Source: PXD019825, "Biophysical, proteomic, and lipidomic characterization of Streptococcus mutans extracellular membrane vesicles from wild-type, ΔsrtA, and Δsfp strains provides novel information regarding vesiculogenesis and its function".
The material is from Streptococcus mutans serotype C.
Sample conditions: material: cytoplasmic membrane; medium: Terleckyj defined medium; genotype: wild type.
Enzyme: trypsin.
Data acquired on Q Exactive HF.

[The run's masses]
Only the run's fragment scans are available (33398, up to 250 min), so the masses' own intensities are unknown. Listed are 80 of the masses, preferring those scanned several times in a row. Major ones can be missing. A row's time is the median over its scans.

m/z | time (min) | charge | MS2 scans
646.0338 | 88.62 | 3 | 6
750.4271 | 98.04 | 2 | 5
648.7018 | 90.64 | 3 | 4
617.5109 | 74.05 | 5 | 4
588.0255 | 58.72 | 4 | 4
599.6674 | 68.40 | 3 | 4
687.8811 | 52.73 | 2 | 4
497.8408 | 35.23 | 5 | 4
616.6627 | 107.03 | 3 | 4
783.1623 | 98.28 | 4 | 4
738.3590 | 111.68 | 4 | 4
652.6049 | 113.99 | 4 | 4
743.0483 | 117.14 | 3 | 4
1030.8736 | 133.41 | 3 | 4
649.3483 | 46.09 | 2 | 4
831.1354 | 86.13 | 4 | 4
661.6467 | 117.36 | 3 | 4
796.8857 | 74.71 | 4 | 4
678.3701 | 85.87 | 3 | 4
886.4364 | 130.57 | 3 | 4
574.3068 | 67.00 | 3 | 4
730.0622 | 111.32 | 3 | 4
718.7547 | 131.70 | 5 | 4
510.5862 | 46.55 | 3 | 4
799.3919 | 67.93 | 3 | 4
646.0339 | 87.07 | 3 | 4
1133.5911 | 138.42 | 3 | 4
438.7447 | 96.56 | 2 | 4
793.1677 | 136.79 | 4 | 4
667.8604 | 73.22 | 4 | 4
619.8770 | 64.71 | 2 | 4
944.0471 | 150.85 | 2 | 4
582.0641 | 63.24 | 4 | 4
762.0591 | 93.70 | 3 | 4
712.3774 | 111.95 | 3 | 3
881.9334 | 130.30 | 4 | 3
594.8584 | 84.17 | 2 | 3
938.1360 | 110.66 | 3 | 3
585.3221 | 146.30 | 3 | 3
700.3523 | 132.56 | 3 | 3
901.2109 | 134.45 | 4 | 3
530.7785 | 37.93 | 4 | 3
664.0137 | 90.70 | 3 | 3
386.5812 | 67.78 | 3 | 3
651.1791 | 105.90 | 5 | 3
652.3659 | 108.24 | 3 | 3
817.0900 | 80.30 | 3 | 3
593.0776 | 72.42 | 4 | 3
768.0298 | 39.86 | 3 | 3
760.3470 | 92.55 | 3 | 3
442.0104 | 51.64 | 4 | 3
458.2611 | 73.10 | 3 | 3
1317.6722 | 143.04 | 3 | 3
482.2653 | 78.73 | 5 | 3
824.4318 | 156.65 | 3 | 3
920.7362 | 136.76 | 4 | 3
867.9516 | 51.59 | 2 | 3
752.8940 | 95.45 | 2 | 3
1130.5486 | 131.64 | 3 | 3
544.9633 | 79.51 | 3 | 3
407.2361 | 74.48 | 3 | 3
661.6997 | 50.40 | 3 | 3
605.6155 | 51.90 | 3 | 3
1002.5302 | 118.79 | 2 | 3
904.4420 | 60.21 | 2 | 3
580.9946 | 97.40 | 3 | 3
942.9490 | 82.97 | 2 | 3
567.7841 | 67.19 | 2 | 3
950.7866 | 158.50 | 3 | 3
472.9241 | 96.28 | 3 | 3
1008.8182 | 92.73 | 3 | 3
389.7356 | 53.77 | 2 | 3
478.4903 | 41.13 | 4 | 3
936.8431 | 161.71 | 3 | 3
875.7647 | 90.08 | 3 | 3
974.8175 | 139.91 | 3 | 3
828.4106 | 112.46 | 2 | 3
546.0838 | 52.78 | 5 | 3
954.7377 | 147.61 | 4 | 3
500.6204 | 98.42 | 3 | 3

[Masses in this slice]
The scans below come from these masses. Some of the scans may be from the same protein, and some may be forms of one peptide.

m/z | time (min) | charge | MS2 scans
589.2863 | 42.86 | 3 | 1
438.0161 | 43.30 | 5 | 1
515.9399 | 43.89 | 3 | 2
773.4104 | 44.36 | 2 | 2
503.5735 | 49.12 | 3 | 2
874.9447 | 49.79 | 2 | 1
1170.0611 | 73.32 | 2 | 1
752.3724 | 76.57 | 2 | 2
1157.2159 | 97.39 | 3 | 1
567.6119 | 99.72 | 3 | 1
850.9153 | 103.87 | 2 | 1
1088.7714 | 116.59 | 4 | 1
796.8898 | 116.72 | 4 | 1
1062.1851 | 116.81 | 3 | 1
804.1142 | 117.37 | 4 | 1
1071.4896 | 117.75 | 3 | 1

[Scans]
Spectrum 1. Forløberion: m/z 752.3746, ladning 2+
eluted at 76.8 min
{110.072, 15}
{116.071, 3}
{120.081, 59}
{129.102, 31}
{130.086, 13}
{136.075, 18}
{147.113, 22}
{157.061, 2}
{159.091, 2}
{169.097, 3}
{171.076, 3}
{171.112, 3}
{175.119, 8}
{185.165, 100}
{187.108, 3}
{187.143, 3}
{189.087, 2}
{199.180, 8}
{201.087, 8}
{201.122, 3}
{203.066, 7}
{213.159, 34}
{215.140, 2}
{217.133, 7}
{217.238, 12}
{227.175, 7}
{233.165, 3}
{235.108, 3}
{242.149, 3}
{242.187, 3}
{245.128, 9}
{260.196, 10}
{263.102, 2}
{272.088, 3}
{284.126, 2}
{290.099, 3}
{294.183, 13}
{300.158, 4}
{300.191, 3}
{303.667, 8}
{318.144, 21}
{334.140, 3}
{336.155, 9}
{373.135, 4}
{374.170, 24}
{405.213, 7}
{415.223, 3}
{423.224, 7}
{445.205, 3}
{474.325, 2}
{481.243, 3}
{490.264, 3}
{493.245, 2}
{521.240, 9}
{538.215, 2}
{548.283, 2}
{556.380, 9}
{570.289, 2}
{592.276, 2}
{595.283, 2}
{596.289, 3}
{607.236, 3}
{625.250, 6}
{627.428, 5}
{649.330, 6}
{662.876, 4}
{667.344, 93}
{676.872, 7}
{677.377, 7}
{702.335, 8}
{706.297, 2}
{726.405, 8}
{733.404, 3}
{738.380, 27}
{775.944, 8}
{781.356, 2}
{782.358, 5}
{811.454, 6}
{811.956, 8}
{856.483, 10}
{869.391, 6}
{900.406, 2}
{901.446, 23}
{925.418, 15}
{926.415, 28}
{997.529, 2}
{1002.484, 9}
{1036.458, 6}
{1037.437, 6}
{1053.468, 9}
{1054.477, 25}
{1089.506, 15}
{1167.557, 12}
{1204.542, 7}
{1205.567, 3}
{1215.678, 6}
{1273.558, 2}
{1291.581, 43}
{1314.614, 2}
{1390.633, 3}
Sequence: IVSDSTYAPFEFK
Probability: 99%
Competing matches: none
Peak assignments: a2 at 185.17, y5 at 667.34, imm. F at 120.08, y11 at 1291.58, b2 at 213.16, y1-H2O at 129.10, y6 at 738.38, int PFE at 374.17, y7 at 901.45, y1 at 147.11, int TYA-H2O at 318.14, imm. Y at 136.08, y9 at 1089.51, y1-NH3 at 130.09, y2 at 294.18, int TYA at 336.16, y8 at 1002.48, int PFEF at 521.24, int PF at 245.13, y3 at 423.22, y3-H2O at 405.21, int SD at 203.07, int PF-CO at 217.13, y10 at 1204.54, y5-H2O at 649.33, int AP at 169.10, int ST-H2O at 171.08, int APFE at 445.21, int VS at 187.11, int SDS-H2O at 272.09, b3 at 300.19, int YA at 235.11, int SDS at 290.10, y12 at 1390.63, b4 at 415.22, y11-H2O at 1273.56, y4 at 570.29, int ST at 189.09, y8-NH3++ at 493.25

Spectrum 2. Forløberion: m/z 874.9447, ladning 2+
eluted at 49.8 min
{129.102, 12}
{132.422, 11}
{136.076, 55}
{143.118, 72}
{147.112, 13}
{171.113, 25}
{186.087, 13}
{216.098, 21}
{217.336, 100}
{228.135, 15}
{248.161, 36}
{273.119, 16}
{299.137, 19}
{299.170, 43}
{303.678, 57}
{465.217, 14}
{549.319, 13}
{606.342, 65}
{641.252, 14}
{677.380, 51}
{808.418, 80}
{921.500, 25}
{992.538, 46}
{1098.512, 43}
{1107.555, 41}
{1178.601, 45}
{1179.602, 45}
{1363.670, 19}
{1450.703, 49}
Sequence: AVQSGQADALMAGTTVTK
Probability: 99%
Competing matches: none
Peak assignments: y8 at 808.42, a2 at 143.12, y6 at 606.34, y7 at 677.38, y15 at 1450.70, y10 at 992.54, y12 isotope at 1179.60, y12 at 1178.60, b3 at 299.17, y11 at 1107.56, y2 at 248.16, b2 at 171.11, y9 at 921.50, int QS at 216.10, y14 at 1363.67, int QSG at 273.12, int VQ at 228.14, int GQ at 186.09, y5 at 549.32, y1 at 147.11, y1-H2O at 129.10

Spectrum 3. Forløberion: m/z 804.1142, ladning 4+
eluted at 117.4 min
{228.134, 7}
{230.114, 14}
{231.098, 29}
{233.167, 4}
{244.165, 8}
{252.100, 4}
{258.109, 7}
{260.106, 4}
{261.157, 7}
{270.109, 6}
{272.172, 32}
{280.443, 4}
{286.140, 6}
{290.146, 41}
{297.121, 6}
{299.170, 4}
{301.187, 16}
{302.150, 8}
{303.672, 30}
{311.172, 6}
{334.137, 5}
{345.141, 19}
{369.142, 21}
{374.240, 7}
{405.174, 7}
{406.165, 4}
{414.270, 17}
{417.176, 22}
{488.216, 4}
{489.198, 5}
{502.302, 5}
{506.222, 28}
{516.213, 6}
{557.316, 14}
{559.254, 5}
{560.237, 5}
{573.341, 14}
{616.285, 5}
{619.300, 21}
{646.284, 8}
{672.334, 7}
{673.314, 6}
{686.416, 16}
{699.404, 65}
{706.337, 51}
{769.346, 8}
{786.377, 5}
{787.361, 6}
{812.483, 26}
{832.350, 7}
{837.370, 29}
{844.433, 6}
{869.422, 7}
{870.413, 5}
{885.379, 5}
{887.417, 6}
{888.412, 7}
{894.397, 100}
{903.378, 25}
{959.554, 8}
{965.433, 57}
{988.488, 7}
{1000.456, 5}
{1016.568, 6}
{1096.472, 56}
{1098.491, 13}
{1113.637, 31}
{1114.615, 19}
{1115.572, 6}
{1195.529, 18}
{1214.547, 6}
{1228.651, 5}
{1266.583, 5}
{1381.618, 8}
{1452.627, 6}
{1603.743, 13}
Sequence: TENPGFDAALNTVQSSQADAVMAGMSITDDR with an M+1 precursor
Probability: 50%
Competing matches: TENPGFDAALN(+0.98)TVQSSQADAVMAGMSITDDR 20%; TENPGFDAALNTVQ(+0.98)SSQADAVMAGMSITDDR 15%; TENPGFDAALNTVQSSQ(+0.98)ADAVMAGMSITDDR 15%
Peak assignments under the best match: y8 at 894.40, y9 at 965.43, y10 at 1096.47, y6 at 706.34, y2 at 290.15, b2 at 231.10, y7 at 837.37, y4 at 506.22, b9 at 903.38, int PGFD at 417.18, y5 at 619.30, b3 at 345.14, y11 at 1195.53, y13 at 1381.62, b6 at 646.28, int PGF at 302.15, int DAA at 258.11, b8 at 832.35, y3 at 405.17, int LN at 228.13, int DAV at 286.14, y14 at 1452.63, b12-NH3 at 1214.55, b9-H2O at 885.38, y12 at 1266.58, int PGFDAA at 559.25, y4-NH3 at 489.20, int ALN at 299.17, y4-H2O at 488.22, int MAG at 260.11

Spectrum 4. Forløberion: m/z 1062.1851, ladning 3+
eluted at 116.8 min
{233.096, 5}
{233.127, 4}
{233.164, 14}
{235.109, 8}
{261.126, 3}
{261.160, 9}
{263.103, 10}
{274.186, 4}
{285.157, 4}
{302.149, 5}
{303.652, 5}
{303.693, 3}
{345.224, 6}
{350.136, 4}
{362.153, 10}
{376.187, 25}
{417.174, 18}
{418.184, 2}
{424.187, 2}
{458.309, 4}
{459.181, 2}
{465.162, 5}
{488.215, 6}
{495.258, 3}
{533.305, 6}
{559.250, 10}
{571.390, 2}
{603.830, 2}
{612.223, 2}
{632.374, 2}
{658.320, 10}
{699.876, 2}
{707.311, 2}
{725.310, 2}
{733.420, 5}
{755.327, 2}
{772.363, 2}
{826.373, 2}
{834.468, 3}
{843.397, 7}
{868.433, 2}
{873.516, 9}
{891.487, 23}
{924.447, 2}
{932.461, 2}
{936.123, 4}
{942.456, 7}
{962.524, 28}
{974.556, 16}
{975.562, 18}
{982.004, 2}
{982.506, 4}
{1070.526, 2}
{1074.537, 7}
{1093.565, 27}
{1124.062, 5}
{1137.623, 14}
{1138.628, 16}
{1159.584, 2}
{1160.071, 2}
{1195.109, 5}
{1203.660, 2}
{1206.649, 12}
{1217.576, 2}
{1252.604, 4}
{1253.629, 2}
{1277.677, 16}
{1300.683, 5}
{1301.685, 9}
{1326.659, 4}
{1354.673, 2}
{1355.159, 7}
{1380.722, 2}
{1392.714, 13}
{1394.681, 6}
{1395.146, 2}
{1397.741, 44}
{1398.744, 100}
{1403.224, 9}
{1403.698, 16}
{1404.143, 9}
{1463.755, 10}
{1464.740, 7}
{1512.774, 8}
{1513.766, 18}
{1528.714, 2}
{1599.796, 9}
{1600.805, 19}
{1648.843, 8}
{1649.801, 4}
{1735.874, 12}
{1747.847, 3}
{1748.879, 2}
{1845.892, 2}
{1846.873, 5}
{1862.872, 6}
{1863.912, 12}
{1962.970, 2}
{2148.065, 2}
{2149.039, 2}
Sequence: MTFPGFDAAVNAVQSGQADALMAGTTVTKER
Probability: 99%
Competing matches: none
Peak assignments: y9 at 962.52, y10 at 1093.57, y8 at 891.49, int PGFD at 417.17, y12 at 1277.68, y13 at 1392.71, y11 at 1206.65, y17 at 1735.87, y18 at 1863.91, y14 at 1463.76, b3-H2O at 362.15, int PGFDAA at 559.25, y16 at 1648.84, y21++ at 1074.54, y28-NH3++ at 1394.68, y4 at 533.31, int PGFDA at 488.22, b2 at 233.10, y18-NH3 at 1846.87, y6 at 733.42, int FPG at 302.15, y24++ at 1195.11, y22++ at 1124.06, y19++ isotope at 982.51, int AVN at 285.16, y25++ at 1252.60, y7 at 834.47, y27++ at 1354.67, y19 at 1962.97, y21 at 2148.07, y18++ at 932.46, y23++ at 1159.58, y17++ at 868.43, y5 at 632.37, y19++ at 982.00, y11++ at 603.83, y18-H2O at 1845.89
Probable co-eluting peptide: IFDFSDPYYTSNTLLAVR (2+, m/z 1061.53): b2 at 261.16, y2 at 274.19, y3 at 345.22, b3 at 376.19, y4 at 458.31, y5 at 571.39, b6 at 725.31, y8 at 873.52, y9 at 974.56, y10 at 1137.62, y11 at 1300.68, y12 at 1397.74, y13 at 1512.77, y14 at 1599.80

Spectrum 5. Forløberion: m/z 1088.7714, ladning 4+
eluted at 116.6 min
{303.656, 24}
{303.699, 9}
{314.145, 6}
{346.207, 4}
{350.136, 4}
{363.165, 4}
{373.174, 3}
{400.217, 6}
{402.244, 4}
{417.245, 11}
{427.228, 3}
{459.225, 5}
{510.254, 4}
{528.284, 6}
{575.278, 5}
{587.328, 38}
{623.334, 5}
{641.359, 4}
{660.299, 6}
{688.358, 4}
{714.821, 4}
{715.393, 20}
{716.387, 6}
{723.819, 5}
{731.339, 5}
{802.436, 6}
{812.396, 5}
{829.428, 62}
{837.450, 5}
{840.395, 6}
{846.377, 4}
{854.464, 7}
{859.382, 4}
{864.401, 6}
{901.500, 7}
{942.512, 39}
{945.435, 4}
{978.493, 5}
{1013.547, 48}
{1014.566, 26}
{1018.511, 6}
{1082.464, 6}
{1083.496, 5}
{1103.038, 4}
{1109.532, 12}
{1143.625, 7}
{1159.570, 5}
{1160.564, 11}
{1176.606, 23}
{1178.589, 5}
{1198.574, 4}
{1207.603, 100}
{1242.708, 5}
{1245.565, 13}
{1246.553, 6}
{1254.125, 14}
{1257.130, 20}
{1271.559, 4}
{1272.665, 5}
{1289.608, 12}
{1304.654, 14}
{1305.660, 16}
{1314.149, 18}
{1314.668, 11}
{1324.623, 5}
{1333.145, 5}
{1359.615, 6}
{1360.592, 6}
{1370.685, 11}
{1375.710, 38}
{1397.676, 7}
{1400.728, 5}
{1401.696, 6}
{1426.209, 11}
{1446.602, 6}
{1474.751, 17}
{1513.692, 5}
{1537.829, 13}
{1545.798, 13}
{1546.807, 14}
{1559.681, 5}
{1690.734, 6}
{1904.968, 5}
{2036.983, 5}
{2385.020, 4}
Sequence: IKSFDTGDSMYNSLESASVDAVMDDKAVAQYAINQGQNLR
Probability: 99%
Competing matches: none
Peak assignments: y7 at 829.43, y9 at 1013.55, y8 at 942.51, y12 at 1375.71, y5 at 587.33, y10 at 1176.61, y6 at 715.39, y13 at 1474.75, y11 isotope at 1305.66, y14 isotope at 1546.81, y11 at 1304.65, b11 at 1245.57, y14 at 1545.80, y21++ at 1160.56, b10 at 1082.46, b12 at 1359.62, b8 at 864.40, b13 at 1446.60, int QGQ at 314.15, b14 at 1559.68, y10-NH3 at 1159.57, b13++ at 723.82, y15++ at 837.45, y7-NH3 at 812.40, y3 at 402.24, y20++ at 1103.04, y12++ at 688.36, b13-H2O++ at 714.82, int AQY at 363.17, int AINQ at 427.23

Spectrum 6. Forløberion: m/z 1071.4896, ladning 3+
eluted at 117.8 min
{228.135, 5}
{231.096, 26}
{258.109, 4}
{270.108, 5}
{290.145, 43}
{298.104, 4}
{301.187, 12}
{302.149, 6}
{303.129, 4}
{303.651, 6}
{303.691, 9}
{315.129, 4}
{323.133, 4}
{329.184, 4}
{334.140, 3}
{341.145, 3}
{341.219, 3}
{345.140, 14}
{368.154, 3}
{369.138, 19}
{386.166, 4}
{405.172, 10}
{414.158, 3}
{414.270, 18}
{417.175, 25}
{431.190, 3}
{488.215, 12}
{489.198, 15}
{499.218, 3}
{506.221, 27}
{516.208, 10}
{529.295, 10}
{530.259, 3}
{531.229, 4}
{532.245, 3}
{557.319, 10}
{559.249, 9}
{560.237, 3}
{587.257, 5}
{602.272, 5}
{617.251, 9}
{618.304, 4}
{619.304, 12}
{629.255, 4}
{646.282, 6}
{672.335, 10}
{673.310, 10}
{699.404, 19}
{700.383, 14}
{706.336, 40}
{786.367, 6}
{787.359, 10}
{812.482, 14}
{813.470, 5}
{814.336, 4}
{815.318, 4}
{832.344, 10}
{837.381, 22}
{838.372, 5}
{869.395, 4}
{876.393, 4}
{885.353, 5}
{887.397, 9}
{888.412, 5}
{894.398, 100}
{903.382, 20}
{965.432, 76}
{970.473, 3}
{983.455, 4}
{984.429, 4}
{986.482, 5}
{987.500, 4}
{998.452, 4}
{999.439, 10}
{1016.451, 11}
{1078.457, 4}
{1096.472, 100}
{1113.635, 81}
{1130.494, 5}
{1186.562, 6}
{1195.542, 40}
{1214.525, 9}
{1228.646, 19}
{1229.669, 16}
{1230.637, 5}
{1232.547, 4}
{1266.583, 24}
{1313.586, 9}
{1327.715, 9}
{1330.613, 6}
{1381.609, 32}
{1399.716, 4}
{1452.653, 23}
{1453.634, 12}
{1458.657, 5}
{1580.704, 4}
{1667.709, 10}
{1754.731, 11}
Sequence: TENPGFDAALNTVQSSQADAVMAGMSITDDR
Probability: 99%
Competing matches: none
Peak assignments: y8 at 894.40, y10 at 1096.47, y9 at 965.43, y2 at 290.15, y11 at 1195.54, y6 at 706.34, y13 at 1381.61, y4 at 506.22, b2 at 231.10, int PGFD at 417.18, y12 at 1266.58, y14 at 1452.65, y7 at 837.38, b9 at 903.38, y4-NH3 at 489.20, b3 at 345.14, y5 at 619.30, y4-H2O at 488.22, y3 at 405.17, b10-NH3 at 999.44, b8 at 832.34, int PGFDAA at 559.25, b13-NH3 at 1313.59, b12-NH3 at 1214.53, b6 at 646.28, int PGF at 302.15, b13 at 1330.61, y5-NH3 at 602.27, int LN at 228.14, int QAD at 315.13, b8-NH3 at 815.32, y15 at 1580.70, int QSS at 303.13, int LNT at 329.18, b8-H2O at 814.34, y8-H2O at 876.39, b6-NH3 at 629.26, int DAA at 258.11, int QADA at 386.17, b10-H2O at 998.45, int ENP-H2O at 323.13, y10-H2O at 1078.46, b5 at 499.22, int FDA at 334.14, int ENP at 341.15, int QSSQ at 431.19

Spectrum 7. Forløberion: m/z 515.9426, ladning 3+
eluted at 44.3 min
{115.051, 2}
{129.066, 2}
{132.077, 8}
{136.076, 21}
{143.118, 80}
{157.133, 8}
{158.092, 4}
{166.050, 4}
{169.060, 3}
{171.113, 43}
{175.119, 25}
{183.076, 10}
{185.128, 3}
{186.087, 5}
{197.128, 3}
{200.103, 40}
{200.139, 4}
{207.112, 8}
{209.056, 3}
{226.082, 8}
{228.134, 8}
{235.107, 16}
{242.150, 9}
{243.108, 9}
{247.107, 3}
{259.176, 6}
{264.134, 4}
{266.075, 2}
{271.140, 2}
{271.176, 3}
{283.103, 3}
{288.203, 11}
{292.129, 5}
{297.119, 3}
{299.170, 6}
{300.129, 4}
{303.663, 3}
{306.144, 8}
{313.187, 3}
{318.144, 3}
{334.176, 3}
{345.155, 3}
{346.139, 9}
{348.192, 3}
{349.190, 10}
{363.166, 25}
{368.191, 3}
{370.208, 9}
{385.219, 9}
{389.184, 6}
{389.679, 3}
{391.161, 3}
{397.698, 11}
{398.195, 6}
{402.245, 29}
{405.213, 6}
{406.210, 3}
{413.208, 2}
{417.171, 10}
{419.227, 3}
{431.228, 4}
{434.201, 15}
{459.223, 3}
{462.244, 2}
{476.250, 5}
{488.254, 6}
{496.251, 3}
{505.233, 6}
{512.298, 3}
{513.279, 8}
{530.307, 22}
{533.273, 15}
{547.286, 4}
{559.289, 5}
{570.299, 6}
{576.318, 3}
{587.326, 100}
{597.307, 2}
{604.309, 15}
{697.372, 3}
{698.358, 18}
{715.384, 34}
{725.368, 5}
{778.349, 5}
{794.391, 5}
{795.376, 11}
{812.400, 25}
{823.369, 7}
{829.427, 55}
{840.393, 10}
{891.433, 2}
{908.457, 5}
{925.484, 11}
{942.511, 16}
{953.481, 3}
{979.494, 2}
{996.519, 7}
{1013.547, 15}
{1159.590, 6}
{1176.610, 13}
Compared with scan 5, this peptide measures about 2806.25 Da lighter. Recurring here: scan 5's y3, y5, y6, y7, y8, y9 and y10.
Sequence: AVAQYAINQGQNLR
Probability: 99%
Competing matches: none
Peak assignments: y5 at 587.33, a2 at 143.12, y7 at 829.43, b2 at 171.11, int AQ at 200.10, y6 at 715.38, y3 at 402.25, int AQY at 363.17, y1 at 175.12, y7-NH3 at 812.40, y4 at 530.31, imm. Y at 136.08, y6-NH3 at 698.36, int YA at 235.11, y8 at 942.51, b6 at 604.31, y9 at 1013.55, int AQYA at 434.20, b5 at 533.27, y10 at 1176.61, y2 at 288.20, y8-NH3 at 925.48, b3 at 242.15, y3-NH3 at 385.22, int NQ at 243.11, b4 at 370.21, int IN at 228.13, y4-NH3 at 513.28, int AI-CO at 157.13, int YA-CO at 207.11, y9-NH3 at 996.52, int VAQ at 299.17, y10-NH3 at 1159.59, y5-NH3 at 570.30, int QYAI at 476.25, int QG at 186.09, int QY at 292.13, int NQG at 300.13, int QY-CO at 264.13, int IN-CO at 200.14, y1-NH3 at 158.09, int AI at 185.13, int YAI at 348.19, y2-NH3 at 271.18, a6 at 576.32

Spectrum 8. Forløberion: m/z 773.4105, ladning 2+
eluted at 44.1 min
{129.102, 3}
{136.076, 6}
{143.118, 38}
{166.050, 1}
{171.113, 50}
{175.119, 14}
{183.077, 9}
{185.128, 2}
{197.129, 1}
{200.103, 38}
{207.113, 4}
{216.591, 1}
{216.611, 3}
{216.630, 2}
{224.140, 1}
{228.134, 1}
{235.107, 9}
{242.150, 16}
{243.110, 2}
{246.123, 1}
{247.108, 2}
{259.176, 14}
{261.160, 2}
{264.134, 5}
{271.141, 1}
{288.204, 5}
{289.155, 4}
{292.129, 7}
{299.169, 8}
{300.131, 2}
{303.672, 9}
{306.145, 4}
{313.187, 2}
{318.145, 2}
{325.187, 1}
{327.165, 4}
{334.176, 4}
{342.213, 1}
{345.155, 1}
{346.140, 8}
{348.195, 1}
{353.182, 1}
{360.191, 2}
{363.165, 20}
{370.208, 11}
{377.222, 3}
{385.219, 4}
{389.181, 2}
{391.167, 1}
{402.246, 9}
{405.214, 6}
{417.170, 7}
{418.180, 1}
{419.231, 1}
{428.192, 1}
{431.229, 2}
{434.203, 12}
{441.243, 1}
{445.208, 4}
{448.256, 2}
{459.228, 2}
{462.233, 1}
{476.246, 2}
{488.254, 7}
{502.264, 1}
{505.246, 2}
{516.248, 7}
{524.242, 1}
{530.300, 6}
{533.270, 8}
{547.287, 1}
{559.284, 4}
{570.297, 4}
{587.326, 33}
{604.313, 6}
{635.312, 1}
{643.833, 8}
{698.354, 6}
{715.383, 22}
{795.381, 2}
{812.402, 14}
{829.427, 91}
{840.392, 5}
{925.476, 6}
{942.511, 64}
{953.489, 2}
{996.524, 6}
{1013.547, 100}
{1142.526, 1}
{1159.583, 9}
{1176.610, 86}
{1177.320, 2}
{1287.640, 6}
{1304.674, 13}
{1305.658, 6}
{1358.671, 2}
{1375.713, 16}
The same neutral mass as scan 7, in a different charge state and at about the same time. The peaks in common include that scan's y3, y4, y5, y6, y7, y8, y9 and y10.
Sequence: AVAQYAINQGQNLR
Probability: 99%
Competing matches: none
Peak assignments: y9 at 1013.55, y7 at 829.43, y10 at 1176.61, y8 at 942.51, b2 at 171.11, a2 at 143.12, int AQ at 200.10, y5 at 587.33, y6 at 715.38, int AQY at 363.17, b3 at 242.15, y12 at 1375.71, y1 at 175.12, y7-NH3 at 812.40, y11 at 1304.67, int AQYA at 434.20, b4 at 370.21, int YA at 235.11, y3 at 402.25, y10-NH3 at 1159.58, b5 at 533.27, int VAQ at 299.17, b5-NH3 at 516.25, int QY at 292.13, b6 at 604.31, y6-NH3 at 698.35, y9-NH3 at 996.52, y11-NH3 at 1287.64, imm. Y at 136.08, y8-NH3 at 925.48, y4 at 530.30, y2 at 288.20, int QY-CO at 264.13, y3-NH3 at 385.22, int YA-CO at 207.11, y5-NH3 at 570.30, y12-NH3 at 1358.67, int QYAI at 476.25, int AI at 185.13, int NQG at 300.13, int NQ at 243.11, int VAQY at 462.23, a4 at 342.21, int IN at 228.13, b4-NH3 at 353.18, b3-H2O at 224.14

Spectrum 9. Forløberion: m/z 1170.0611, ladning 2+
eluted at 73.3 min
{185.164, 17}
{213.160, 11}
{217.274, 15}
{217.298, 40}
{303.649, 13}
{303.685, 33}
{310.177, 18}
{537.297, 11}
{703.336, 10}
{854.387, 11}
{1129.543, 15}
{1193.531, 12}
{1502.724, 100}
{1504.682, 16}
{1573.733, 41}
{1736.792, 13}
Against scan 1, the neutral mass is about 835.37 Da heavier. Shared peaks include scan 1's b2. Shifted by that mass: scan 1's y2 to 1129.54 (y9 here), y5 to 1502.72 (y12 here), y6 to 1573.73 (y13 here), y7 to 1736.79 (y14 here).
Sequence: IVSDSTYAPFEFKDSDQVYK
Probability: 90%
Competing matches: none
Peak assignments: y12 at 1502.72, y13 at 1573.73, y2 at 310.18, a2 at 185.16, y9 at 1129.54, y14 at 1736.79, b2 at 213.16, y7 at 854.39, y4 at 537.30, y11++ at 703.34

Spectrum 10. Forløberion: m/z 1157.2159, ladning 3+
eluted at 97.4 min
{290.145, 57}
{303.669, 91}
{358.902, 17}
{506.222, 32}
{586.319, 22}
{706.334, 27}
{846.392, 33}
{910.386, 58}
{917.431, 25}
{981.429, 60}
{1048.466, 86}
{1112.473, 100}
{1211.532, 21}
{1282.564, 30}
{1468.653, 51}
Relative to scan 6, this peptide measures about 257.18 Da heavier. Recurring here: scan 6's y2, y4 and y6.
Sequence: IKTENPGFDAALNTVQSSQADAVMAGM(+15.99)SITDDR
Probability: 90%
Competing matches: none
Peak assignments: y10 at 1112.47, y10-CH4SO at 1048.47, y9 at 981.43, y8 at 910.39, y2 at 290.15, y14 at 1468.65, y8-CH4SO at 846.39, y4 at 506.22, y12 at 1282.56, y6 at 706.33, y9-CH4SO at 917.43, b5 at 586.32, y11 at 1211.53

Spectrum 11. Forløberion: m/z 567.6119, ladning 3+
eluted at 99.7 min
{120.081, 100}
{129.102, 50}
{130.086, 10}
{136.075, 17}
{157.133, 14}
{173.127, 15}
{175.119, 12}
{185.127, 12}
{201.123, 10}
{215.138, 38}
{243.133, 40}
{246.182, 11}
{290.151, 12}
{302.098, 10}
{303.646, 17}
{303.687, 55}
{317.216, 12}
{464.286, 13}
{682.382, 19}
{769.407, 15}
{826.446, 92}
Sequence: IEMDGESIGSFAFAVK
Probability: 90%
Competing matches: none
Peak assignments: imm. F at 120.08, y8 at 826.45, y1-H2O at 129.10, b2 at 243.13, a2 at 215.14, y6 at 682.38, int SI-CO at 173.13, y4 at 464.29, y3 at 317.22, int AFA at 290.15, y2 at 246.18, int SI at 201.12, int DGE at 302.10, y1-NH3 at 130.09

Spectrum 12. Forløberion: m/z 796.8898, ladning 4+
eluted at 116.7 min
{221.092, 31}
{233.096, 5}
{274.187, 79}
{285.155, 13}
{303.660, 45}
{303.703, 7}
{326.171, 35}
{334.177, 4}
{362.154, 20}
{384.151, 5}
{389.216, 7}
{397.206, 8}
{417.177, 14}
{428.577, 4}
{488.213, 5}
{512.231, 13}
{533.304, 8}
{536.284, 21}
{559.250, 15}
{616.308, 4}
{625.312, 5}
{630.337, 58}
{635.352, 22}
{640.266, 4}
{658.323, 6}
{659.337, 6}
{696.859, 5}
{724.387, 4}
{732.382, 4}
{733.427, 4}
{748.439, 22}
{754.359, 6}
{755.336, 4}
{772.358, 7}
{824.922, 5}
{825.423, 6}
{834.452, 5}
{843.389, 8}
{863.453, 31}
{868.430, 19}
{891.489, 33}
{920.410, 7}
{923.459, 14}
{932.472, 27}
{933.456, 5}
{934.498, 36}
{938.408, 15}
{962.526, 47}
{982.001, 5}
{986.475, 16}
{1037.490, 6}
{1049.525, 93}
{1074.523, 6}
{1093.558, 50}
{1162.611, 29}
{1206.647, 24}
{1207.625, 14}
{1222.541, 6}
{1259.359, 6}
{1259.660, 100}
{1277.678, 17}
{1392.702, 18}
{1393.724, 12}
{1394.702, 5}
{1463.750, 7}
The same neutral mass as scan 4, at another charge and at about the same time. Recurring here: scan 4's y11, y12, y13, y14, y17++, y18++, y19++ and y21++.
Sequence: MTFPGFDAAVNAVQSGQADALMAGTTVTKER
Probability: 99%
Competing matches: none
Peak assignments: y12-H2O at 1259.66, y12-H2O++ at 630.34, y10 at 1093.56, y9 at 962.53, y8 at 891.49, y18++ at 932.47, y11 at 1206.65, b3-H2O at 362.15, y17++ at 868.43, y13 at 1392.70, y12 at 1277.68, b9 at 938.41, int PGFDAA at 559.25, int PGFD at 417.18, y18-H2O++ at 923.46, int AVN at 285.16, y4 at 533.30, b9-H2O at 920.41, y14 at 1463.75, b12 at 1222.54, y16++ isotope at 825.42, b10 at 1037.49, y21++ at 1074.52, int PGFDA at 488.21, y16++ at 824.92, y19++ at 982.00, b2 at 233.10, y28-NH3++ at 1394.70, y13++ at 696.86, y7 at 834.45, y6 at 733.43, y14++ at 732.38

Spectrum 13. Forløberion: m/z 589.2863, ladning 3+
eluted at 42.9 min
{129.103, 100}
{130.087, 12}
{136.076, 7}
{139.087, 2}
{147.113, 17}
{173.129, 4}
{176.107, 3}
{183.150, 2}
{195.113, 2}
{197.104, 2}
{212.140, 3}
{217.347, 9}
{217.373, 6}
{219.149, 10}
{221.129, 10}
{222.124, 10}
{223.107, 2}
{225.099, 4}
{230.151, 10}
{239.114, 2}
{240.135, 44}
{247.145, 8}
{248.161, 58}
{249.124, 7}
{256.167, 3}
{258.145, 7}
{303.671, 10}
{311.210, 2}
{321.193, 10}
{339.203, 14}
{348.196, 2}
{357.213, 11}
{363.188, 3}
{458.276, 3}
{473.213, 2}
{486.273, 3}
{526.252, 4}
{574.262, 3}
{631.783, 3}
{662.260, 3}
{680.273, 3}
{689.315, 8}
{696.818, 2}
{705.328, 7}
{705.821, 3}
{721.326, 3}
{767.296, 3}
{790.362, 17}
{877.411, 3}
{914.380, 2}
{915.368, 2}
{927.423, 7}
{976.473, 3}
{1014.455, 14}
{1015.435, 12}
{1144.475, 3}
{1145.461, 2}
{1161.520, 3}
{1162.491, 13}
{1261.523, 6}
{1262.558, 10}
Sequence: EKVFTFSHTYYDTK
Probability: 99%
Competing matches: none
Peak assignments: y1-H2O at 129.10, y2 at 248.16, b2-H2O at 240.14, y1 at 147.11, y6 at 790.36, y8 at 1014.46, b3-H2O at 339.20, y1-NH3 at 130.09, b3 at 357.21, a2 at 230.15, y10 at 1262.56, int FT-CO at 221.13, int VF-CO at 219.15, y5 at 689.32, int VF at 247.15, y11++ at 705.33, b2 at 258.15, y7 at 927.42, imm. Y at 136.08, int FT at 249.12, y4 at 526.25, int SH at 225.10, y9 at 1161.52, y10++ at 631.78, y3 at 363.19, b4-H2O at 486.27, int SH-CO at 197.10, int HT at 239.11, int TFSH at 473.21

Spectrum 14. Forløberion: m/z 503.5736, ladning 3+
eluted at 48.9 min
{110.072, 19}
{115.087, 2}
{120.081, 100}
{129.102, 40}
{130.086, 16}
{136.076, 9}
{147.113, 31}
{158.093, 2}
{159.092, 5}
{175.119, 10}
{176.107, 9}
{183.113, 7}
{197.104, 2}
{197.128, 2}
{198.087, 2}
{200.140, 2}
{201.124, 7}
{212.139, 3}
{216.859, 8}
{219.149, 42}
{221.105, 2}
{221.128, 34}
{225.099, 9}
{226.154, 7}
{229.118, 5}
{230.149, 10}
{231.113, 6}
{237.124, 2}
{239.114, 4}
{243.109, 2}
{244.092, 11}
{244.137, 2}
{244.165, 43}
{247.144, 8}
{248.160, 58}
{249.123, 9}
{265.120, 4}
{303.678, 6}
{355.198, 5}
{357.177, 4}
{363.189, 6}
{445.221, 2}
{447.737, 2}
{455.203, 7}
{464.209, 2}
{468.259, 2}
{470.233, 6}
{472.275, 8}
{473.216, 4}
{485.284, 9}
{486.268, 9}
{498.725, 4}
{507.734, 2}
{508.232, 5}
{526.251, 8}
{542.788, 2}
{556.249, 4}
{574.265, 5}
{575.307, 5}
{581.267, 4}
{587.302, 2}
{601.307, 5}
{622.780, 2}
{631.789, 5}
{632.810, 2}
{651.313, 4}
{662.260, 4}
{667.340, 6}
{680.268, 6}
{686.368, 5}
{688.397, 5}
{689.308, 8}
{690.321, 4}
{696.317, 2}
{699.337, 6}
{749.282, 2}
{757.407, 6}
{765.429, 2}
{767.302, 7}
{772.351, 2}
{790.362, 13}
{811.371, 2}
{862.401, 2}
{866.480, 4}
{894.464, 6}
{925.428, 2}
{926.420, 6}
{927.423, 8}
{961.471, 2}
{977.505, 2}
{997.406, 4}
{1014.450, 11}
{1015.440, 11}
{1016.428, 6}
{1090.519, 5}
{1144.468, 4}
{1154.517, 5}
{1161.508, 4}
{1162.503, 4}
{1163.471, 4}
Relative to scan 13, this peptide measures about 257.14 Da lighter. Shared peaks include scan 13's y3, y4, y5, y6, y7, y8, y9 and y10++.
Sequence: VFTFSHTYYDTK
Probability: 99%
Competing matches: none
Peak assignments: imm. F at 120.08, y2 at 248.16, a2 at 219.15, y1-H2O at 129.10, int FT-CO at 221.13, y1 at 147.11, imm. H at 110.07, y1-NH3 at 130.09, y6 at 790.36, y8 at 1014.45, y2-H2O at 230.15, int FT at 249.12, int SH at 225.10, imm. Y at 136.08, y5 at 689.31, b2 at 247.14, y4 at 526.25, y7 at 927.42, y7-H2O++ at 455.20, y3 at 363.19, int FT-H2O at 231.11, y10++ at 631.79, y4-H2O at 508.23, y9 isotope at 1162.50, y9++ at 581.27, int TY at 265.12, int HT at 239.11, y9 at 1161.51, int TFSH at 473.22, y8-H2O++ at 498.73, y8++ at 507.73, int SH-CO at 197.10, y6-H2O at 772.35, y7++ at 464.21, y10-H2O++ at 622.78, int TY-CO at 237.12, y11-H2O++ at 696.32, int HT-H2O at 221.11

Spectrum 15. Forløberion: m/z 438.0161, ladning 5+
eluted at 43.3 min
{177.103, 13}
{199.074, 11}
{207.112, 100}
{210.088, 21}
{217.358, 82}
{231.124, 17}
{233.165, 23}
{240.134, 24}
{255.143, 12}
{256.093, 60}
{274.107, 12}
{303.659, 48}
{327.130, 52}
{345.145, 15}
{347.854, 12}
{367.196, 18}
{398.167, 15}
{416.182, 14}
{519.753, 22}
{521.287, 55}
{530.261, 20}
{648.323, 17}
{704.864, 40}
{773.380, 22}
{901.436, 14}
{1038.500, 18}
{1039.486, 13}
Sequence: N(+0.98)GTAAQSFLEKHQDKYGYK
Probability: 98%
Competing matches: none
Peak assignments: b3-H2O at 256.09, b4-H2O at 327.13, y11++ at 704.86, y6 at 773.38, y8++ at 519.75, y4 at 530.26, y3 at 367.20, y8 at 1038.50, y10++ at 648.32, b5-H2O at 398.17, b4 at 345.15, y7 at 901.44, b5 at 416.18, b3 at 274.11

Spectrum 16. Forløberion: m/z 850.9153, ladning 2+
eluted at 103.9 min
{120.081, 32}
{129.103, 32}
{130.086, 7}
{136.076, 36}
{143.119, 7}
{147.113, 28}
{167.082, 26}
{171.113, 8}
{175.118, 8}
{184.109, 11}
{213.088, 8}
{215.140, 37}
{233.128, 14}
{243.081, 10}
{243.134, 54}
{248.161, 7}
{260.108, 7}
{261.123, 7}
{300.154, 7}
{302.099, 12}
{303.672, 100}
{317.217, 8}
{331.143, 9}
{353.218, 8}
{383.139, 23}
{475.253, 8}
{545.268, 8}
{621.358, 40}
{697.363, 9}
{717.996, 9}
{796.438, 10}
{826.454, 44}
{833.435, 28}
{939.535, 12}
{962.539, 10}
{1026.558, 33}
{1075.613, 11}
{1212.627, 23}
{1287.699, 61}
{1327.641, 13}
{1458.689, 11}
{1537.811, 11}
The same neutral mass as scan 11, in a different charge state, but 4 min later. The peaks in common include scan 11's b2, y3 and y8.
Sequence: IEMDGESIGSFAFAVK
Probability: 99%
Competing matches: none
Peak assignments: b2 at 243.13, y8 at 826.45, a2 at 215.14, y10 at 1026.56, y1-H2O at 129.10, imm. F at 120.08, y1 at 147.11, y12 at 1212.63, y13 at 1327.64, y9 at 939.54, int DGE at 302.10, y14 at 1458.69, y3 at 317.22, y1-NH3 at 130.09

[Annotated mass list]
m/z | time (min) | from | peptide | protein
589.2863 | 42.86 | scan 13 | EKVFTFSHTYYDTK | ABC transporter substrate-binding protein/permease (A0AAX1K5A2)
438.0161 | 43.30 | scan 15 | N(+0.98)GTAAQSFLEKHQDKYGYK | ABC transporter substrate-binding protein/permease (A0AAX1K5A2)
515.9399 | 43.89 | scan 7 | AVAQYAINQGQNLR | ABC transporter substrate-binding protein/permease (A0AAX1K5A2)
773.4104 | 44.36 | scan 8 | AVAQYAINQGQNLR | ABC transporter substrate-binding protein/permease (A0AAX1K5A2)
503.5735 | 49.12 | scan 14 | VFTFSHTYYDTK | ABC transporter substrate-binding protein/permease (A0AAX1K5A2)
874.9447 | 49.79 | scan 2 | AVQSGQADALMAGTTVTK | ABC transporter substrate-binding protein/permease (A0AAX1K5A2)
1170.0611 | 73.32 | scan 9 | IVSDSTYAPFEFKDSDQVYK | ABC transporter substrate-binding protein/permease (A0AAX1K5A2)
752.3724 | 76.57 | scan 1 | IVSDSTYAPFEFK | ABC transporter substrate-binding protein/permease (A0AAX1K5A2)
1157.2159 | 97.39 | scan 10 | IKTENPGFDAALNTVQSSQADAVMAGM(+15.99)SITDDR | ABC transporter substrate-binding protein/permease (A0AAX1K5A2)
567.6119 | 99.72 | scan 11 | IEMDGESIGSFAFAVK | ABC transporter substrate-binding protein/permease (A0AAX1K5A2)
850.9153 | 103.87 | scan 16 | IEMDGESIGSFAFAVK | ABC transporter substrate-binding protein/permease (A0AAX1K5A2)
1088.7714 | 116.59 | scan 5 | IKSFDTGDSMYNSLESASVDAVMDDKAVAQYAINQGQNLR | ABC transporter substrate-binding protein/permease (A0AAX1K5A2)
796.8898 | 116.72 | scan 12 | MTFPGFDAAVNAVQSGQADALMAGTTVTKER | ABC transporter substrate-binding protein/permease (A0AAX1K5A2)
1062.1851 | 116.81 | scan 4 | MTFPGFDAAVNAVQSGQADALMAGTTVTKER | ABC transporter substrate-binding protein/permease (A0AAX1K5A2)
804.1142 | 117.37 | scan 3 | TENPGFDAALNTVQSSQADAVMAGMSITDDR with an M+1 precursor (uncertain) | ABC transporter substrate-binding protein/permease (A0AAX1K5A2)
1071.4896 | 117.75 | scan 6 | TENPGFDAALNTVQSSQADAVMAGMSITDDR | ABC transporter substrate-binding protein/permease (A0AAX1K5A2)

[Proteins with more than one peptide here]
- Scans 1, 2, 3, 4, 5, 6, 7, 8, 9, 10, 11, 12, 13, 14, 15 and 16: 12 peptides of ABC transporter substrate-binding protein/permease (IGS65_004085, A0AAX1K5A2). These scans cover residues 30-49, 69-113, 139-213 and 314-346 of its 728 residues.